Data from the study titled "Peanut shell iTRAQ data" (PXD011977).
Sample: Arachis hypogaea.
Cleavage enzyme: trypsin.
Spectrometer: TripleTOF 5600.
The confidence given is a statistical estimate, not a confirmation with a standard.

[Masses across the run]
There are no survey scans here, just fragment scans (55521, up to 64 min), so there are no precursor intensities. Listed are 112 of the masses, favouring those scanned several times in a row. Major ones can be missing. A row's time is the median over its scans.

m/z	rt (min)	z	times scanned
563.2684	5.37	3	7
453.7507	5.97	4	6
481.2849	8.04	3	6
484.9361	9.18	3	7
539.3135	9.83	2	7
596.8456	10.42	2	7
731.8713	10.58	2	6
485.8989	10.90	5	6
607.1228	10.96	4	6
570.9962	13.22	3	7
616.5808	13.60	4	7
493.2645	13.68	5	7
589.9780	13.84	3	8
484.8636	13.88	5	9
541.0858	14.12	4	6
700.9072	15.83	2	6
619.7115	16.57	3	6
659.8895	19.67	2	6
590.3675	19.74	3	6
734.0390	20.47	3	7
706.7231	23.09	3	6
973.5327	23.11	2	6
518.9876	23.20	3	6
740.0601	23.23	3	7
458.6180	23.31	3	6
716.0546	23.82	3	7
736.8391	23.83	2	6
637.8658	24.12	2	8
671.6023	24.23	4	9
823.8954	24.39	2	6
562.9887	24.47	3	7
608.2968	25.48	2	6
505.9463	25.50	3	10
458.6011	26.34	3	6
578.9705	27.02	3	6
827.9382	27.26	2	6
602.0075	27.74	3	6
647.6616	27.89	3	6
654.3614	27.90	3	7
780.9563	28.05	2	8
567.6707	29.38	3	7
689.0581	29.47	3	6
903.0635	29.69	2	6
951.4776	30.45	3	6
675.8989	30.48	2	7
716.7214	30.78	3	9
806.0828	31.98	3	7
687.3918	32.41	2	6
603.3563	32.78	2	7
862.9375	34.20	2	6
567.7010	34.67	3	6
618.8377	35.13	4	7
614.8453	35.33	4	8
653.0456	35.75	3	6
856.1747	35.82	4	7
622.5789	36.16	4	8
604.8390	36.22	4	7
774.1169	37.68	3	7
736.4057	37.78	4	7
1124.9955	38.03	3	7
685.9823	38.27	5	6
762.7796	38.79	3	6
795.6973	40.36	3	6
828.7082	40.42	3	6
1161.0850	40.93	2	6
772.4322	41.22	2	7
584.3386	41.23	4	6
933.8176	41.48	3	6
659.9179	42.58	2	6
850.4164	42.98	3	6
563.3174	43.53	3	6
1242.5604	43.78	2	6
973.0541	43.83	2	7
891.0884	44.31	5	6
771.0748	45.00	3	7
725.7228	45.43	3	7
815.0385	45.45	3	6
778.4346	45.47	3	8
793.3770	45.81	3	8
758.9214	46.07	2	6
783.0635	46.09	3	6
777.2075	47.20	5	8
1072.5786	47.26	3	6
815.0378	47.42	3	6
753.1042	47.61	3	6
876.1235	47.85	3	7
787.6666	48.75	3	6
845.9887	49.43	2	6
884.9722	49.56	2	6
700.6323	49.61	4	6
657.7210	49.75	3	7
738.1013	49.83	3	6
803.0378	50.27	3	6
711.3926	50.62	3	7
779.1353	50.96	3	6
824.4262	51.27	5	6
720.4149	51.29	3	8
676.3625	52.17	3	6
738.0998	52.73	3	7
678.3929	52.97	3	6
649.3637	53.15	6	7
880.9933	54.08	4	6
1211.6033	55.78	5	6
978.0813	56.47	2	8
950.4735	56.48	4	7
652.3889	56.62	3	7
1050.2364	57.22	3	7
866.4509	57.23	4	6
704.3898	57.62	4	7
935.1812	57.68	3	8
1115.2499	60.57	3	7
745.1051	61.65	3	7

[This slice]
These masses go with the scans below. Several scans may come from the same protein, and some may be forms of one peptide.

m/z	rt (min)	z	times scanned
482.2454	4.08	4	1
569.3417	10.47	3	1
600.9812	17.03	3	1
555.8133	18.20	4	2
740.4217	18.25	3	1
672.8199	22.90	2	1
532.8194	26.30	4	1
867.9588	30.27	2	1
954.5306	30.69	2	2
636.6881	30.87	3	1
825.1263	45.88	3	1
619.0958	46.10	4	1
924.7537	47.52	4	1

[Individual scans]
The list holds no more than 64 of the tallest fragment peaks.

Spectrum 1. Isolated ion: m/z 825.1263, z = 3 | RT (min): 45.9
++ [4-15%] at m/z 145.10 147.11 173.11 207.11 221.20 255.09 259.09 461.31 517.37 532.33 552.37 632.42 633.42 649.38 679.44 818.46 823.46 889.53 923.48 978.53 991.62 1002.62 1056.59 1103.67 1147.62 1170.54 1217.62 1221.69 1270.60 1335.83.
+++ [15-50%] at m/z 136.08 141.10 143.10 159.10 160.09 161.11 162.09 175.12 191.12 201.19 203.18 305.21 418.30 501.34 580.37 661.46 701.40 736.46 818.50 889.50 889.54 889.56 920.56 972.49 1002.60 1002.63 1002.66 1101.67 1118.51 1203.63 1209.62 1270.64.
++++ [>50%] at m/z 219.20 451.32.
Candidate sequences:
- (itraq8)-LTLADALVYAC(cam)NQGVEK(itraq8) (prob. 0.99)
Ions assigned:
ion	m/z
y1	451.32
y4	736.46
immonium Y	136.08
b1	418.30
b8	1101.67
b5	818.50
y2	580.37
y8	1209.62
b2-H2O	501.34
y6	978.53
b6	889.53
b7	1002.62
y3	679.44
b3	632.42

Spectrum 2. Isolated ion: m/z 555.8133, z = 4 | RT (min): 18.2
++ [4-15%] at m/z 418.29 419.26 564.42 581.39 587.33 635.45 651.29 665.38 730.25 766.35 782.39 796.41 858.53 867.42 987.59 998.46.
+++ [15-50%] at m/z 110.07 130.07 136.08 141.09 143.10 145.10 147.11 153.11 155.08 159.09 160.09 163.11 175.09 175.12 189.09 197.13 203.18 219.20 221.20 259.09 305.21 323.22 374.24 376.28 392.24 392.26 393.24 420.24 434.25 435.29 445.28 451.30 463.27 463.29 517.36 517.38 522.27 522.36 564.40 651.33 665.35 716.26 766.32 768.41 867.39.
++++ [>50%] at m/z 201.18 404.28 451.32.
Candidate sequences:
- (itraq8)-VLIGGNEGPEGQ(deam)EAIK(itraq8) (prob. 0.45)
- (itraq8)-VLIGGNEGPEGQEAIK(itraq8) via the M+1 peak (prob. 0.20)
Either deamidation, or the instrument picked a heavier isotope.
Ions assigned under the best match:
ion	m/z
b1	404.28
y1	451.32
b2	517.36
whole tag	305.21
y4-NH3++	374.24
y2	564.40
b7	987.59
b6	858.53
y3	635.45

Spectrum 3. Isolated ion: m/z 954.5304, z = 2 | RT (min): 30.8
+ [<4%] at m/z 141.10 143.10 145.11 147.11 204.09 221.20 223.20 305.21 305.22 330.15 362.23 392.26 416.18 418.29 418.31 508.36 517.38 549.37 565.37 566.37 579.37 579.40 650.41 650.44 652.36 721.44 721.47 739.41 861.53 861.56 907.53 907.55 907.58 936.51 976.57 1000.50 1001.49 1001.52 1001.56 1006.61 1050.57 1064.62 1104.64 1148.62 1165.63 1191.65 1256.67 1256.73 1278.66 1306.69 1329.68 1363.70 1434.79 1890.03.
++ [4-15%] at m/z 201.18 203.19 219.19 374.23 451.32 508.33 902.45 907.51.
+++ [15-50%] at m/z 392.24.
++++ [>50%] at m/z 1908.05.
Candidate sequences:
- (itraq8)-SPYSYVWAAAGK(itraq8) (prob. 0.99)
Ions assigned:
ion	m/z
p	1908.05
b1	392.24
y1	451.32
b5	902.45
y2	508.33
y6	907.53
y4	650.41
y3	579.37
b6	1001.52
b9	1329.68
y9	1256.67
y5	721.44
y7	1006.61
whole tag	305.21
b3	652.36

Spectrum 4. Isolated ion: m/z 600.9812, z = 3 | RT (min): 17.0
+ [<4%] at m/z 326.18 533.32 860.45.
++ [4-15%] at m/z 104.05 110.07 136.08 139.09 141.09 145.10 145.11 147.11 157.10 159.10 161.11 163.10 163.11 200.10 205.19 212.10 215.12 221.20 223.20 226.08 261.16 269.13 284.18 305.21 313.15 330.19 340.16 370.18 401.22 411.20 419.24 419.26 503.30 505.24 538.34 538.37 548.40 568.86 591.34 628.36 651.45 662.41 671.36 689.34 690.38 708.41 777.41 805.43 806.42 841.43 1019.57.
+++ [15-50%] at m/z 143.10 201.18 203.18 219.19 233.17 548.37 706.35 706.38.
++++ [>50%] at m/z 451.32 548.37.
Candidate sequences:
- FIGTAGAASTMMNPK(itraq8) (prob. 0.55)
Ions assigned:
ion	m/z
y1	451.32
a2	233.17
y2	548.37
immonium M	104.05
b2	261.16
b4-H2O	401.22
int AGA	200.10
y3	662.41
b8-H2O	671.36

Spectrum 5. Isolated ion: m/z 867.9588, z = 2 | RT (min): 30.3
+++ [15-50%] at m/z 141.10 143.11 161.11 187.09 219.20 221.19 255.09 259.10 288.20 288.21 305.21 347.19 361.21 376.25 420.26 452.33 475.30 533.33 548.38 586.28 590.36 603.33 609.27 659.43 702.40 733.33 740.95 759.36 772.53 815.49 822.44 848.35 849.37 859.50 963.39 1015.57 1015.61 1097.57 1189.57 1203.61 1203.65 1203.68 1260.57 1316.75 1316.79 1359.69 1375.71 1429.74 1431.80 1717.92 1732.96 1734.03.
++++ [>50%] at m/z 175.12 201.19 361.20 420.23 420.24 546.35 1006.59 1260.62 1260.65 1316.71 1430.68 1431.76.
Candidate sequences:
- (itraq8)-AVALLN(deam)DEQDWR (prob. 0.90)
- (itraq8)-AVALLNDEQDWR via the M+1 peak (prob. 0.10)
Either deamidation, or the instrument picked a heavier isotope.
Ions assigned under the best match:
ion	m/z
y2	361.20
b3	546.35
y1	175.12
b1	376.25
y5	733.33
b4	659.43
y10	1260.57
y9	1189.57
b5	772.53
y7	963.39
y4-H2O	586.28
whole tag	305.21
y6	848.35

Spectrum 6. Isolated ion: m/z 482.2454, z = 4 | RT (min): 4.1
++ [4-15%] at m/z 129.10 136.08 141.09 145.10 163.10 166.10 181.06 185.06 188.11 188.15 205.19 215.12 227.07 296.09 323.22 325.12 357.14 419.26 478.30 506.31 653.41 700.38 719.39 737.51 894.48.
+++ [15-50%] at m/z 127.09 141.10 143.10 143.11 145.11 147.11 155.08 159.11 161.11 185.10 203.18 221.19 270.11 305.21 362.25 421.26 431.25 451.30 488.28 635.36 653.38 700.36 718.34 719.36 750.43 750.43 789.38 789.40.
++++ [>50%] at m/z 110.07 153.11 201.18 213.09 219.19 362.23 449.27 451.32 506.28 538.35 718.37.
Candidate sequences:
- (itraq8)-GSGPDAQDSGPDSK(itraq8) (prob. 0.99)
Ions assigned:
ion	m/z
b3	506.28
y2	538.35
b1	362.23
y1	451.32
b2	449.27
b5	718.37
int GPD	270.11
y3	653.38
b2-H2O	431.25
b3-H2O	488.28
whole tag	305.21
y3-H2O	635.36
b6	789.40
b5-H2O	700.36
y4	750.43
a3	478.30
y6	894.48

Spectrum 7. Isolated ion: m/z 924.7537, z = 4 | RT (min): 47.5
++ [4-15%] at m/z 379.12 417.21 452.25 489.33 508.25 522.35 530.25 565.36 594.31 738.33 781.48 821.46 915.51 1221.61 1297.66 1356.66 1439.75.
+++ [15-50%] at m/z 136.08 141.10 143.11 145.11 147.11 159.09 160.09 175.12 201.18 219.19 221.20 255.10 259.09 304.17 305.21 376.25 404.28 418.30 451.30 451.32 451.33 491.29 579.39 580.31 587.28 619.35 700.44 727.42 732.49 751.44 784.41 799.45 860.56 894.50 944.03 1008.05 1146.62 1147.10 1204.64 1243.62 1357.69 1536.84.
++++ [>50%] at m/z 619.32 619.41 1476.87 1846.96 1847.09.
Candidate sequences:
- (itraq8)-ALTFYRPGTFTVEVQYDDVSELQIPAK(itraq8) (prob. 0.90)
Ions assigned:
ion	m/z
y3	619.41
whole tag	305.21
immonium Y	136.08
y4	732.49
y1	451.32
b14++	944.03
b1	376.25
b13++	894.50
y5	860.56
b15++	1008.05
b17++	1147.10
b12-NH3++	821.46
b20++	1297.66
y2	522.35
b2	489.33

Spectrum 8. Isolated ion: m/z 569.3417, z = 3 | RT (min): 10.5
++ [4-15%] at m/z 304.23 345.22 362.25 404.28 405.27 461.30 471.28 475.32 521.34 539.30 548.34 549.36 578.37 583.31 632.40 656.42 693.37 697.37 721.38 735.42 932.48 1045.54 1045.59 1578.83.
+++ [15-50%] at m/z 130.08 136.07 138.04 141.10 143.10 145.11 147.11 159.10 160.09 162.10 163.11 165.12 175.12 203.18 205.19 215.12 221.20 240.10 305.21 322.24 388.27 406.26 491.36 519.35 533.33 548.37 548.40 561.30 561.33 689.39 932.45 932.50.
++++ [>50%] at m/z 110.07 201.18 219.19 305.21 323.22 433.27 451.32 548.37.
Candidate sequences:
- (itraq8)-QQQQDILPK(itraq8) (prob. 0.99)
Ions assigned:
ion	m/z
y1	451.32
whole tag	305.21
b1	433.27
b3	689.39
y2	548.37
a2	533.33
b2	561.33
b5	932.48
b6	1045.54
a1	405.27

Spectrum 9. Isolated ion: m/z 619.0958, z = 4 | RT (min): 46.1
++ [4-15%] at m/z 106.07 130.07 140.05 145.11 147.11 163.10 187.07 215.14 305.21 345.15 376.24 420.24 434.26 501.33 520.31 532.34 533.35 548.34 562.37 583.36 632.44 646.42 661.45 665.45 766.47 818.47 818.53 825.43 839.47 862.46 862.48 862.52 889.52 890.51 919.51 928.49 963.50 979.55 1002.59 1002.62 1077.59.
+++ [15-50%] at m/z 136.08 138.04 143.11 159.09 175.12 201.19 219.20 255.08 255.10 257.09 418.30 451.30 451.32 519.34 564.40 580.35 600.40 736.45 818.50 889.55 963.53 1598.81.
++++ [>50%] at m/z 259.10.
Same neutral mass as scan 1, in a different charge state and at about the same time. Shared peaks include that scan's b1, b5, b6, b7, y1 and y4.
Candidate sequences:
- (itraq8)-LTLADALVYAC(cam)NQGVEK(itraq8) (prob. 0.99)
Ions assigned:
ion	m/z
y1	451.32
immonium Y	136.08
b1	418.30
y2	580.35
b5	818.50
b2	519.34
y4	736.45
whole tag	305.21
b6	889.52
b3	632.44
b2-H2O	501.33
b7	1002.62

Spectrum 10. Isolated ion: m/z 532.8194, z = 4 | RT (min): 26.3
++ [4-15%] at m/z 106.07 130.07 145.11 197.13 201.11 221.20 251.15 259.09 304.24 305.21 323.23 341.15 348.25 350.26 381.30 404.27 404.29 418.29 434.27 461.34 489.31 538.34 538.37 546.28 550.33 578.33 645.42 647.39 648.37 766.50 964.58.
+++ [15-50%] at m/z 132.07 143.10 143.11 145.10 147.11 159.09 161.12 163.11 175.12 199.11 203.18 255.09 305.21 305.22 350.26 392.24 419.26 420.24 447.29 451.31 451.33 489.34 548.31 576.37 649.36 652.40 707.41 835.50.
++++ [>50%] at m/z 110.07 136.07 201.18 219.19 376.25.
Candidate sequences:
- (itraq8)-SALSYFK(itraq8)NASK(itraq8) (prob. 0.90)
Ions assigned:
ion	m/z
immonium Y	136.07
whole tag	305.21
b1	392.24
b3	576.37
y2	538.34

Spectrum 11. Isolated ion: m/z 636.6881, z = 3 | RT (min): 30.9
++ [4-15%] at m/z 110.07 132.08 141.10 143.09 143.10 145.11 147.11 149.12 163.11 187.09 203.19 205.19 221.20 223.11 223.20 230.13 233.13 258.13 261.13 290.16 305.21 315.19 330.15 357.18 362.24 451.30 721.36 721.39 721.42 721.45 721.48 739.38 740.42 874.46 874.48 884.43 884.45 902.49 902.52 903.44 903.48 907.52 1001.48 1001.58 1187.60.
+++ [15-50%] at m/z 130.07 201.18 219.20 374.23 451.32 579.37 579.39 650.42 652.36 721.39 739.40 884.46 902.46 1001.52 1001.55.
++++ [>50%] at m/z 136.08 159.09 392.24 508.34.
Same neutral mass as scan 3, in a different charge state and at about the same time. Recurring here: that scan's b5, b6, y1, y2, y3, y4, y5 and y6.
Candidate sequences:
- (itraq8)-SPYSYVWAAAGK(itraq8) (prob. 0.99)
Ions assigned:
ion	m/z
immonium W	159.09
b1	392.24
y2	508.34
immonium Y	136.08
b4-H2O	721.39
b6	1001.52
y4	650.42
b5	902.46
y3	579.37
b4	739.40
b3	652.36
y1	451.32
y5	721.45
whole tag	305.21
int WA	258.13
b7	1187.60
int WA-CO	230.13
a5	874.46
b5-H2O	884.45
y6	907.52

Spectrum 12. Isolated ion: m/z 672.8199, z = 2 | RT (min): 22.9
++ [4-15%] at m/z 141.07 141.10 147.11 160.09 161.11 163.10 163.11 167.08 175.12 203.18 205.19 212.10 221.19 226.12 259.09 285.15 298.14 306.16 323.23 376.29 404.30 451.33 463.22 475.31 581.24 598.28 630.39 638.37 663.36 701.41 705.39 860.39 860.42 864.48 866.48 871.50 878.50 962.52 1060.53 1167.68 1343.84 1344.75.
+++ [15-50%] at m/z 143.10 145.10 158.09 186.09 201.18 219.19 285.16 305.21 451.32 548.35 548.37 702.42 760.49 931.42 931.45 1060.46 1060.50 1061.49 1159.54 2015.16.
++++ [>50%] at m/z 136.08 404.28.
Candidate sequences:
- NAVEAYVYEMR (prob. 0.99)
Ions assigned:
ion	m/z
immonium Y	136.08
a2	158.09
y7	931.45
b2	186.09
y8	1060.46
y9	1159.54
y2	306.16
y6	860.39
b3	285.15
y1	175.12
y4-NH3	581.24
int VEAY	463.22

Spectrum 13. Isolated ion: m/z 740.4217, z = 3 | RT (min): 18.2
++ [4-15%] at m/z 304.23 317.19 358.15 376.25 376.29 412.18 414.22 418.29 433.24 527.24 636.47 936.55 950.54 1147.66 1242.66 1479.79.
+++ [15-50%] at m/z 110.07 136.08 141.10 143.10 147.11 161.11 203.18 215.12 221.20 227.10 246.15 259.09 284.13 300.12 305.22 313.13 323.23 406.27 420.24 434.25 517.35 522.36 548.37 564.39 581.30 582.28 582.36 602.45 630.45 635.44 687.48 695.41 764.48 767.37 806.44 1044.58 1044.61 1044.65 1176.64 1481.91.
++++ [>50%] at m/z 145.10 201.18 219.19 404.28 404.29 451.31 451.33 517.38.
Candidate sequences:
- (itraq8)-VLIGGNEGPEGQEAIK(itraq8) (prob. 0.99)
Ions assigned:
ion	m/z
b1	404.28
y1	451.31
b3	630.45
y2	564.39
y3	635.44
y4	764.48
b8	1044.61
a3	602.45
b4	687.48
a1	376.29
int PEGQ	412.18

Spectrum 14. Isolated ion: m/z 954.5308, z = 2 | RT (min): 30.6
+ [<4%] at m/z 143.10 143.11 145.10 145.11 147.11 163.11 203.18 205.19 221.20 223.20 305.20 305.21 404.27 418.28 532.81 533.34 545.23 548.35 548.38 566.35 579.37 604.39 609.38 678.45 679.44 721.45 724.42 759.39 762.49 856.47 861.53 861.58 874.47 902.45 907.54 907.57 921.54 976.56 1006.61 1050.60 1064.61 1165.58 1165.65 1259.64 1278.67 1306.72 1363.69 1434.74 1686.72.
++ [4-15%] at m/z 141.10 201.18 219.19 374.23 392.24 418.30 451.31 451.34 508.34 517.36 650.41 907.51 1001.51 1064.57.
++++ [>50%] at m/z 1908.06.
The same precursor as scan 3 and at about the same time. Recurring here: that scan's b6, y1, y2, y3, y4, y5, y6 and y7.
Candidate sequences:
- (itraq8)-SPYSYVWAAAGK(itraq8) (prob. 0.99)
Ions assigned:
ion	m/z
b1	392.24
y1	451.31
b6	1001.51
y2	508.34
y4	650.41
y6	907.54
y5	721.45
b5	902.45
y7	1006.61
y3	579.37

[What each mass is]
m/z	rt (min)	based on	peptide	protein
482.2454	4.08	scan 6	(itraq8)-GSGPDAQDSGPDSK(itraq8)	Uncharacterized protein (A0A445CIH8)
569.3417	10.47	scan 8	(itraq8)-QQQQDILPK(itraq8)	Uncharacterized protein (A0A445CIH8)
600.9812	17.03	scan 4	FIGTAGAASTMMNPK(itraq8) (uncertain)	Uncharacterized protein (A0A445CIH8), if the peptide is right
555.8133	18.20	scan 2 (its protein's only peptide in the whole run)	(itraq8)-VLIGGNEGPEGQ(deam)EAIK(itraq8) (only a guess)	UDP-glucose 6-dehydrogenase (A0A445AZC5), if the peptide is right (rests on one peptide)
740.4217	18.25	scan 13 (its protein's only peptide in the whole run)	(itraq8)-VLIGGNEGPEGQEAIK(itraq8)	UDP-glucose 6-dehydrogenase (A0A445AZC5) (rests on one peptide)
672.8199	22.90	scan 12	NAVEAYVYEMR	a variant or close relative of Uncharacterized protein (A0A445CIH8)
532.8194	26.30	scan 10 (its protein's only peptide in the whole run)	(itraq8)-SALSYFK(itraq8)NASK(itraq8)	MATH domain-containing protein (A0A445E835) (rests on one peptide)
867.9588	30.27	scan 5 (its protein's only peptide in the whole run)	(itraq8)-AVALLN(deam)DEQDWR	La-related protein 6A (A0A445BCG4) (rests on one peptide)
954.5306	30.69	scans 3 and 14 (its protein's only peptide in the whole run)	(itraq8)-SPYSYVWAAAGK(itraq8)	protein disulfide-isomerase (A0A444YDZ8) (rests on one peptide)
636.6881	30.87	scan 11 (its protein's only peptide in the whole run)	(itraq8)-SPYSYVWAAAGK(itraq8)	protein disulfide-isomerase (A0A444YDZ8) (rests on one peptide)
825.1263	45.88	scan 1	(itraq8)-LTLADALVYAC(cam)NQGVEK(itraq8)	Cytosol aminopeptidase domain-containing protein (A0A445EN18)
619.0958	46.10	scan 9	(itraq8)-LTLADALVYAC(cam)NQGVEK(itraq8)	Cytosol aminopeptidase domain-containing protein (A0A445EN18)
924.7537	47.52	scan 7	(itraq8)-ALTFYRPGTFTVEVQYDDVSELQIPAK(itraq8)	Uncharacterized protein (A0A445CIH8)

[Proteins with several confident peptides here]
- Scans 6, 7, 8 and 12: 4 peptides of Uncharacterized protein (Ahy_A07g037359, A0A445CIH8) or of its close relatives. Scan 4 may belong here too.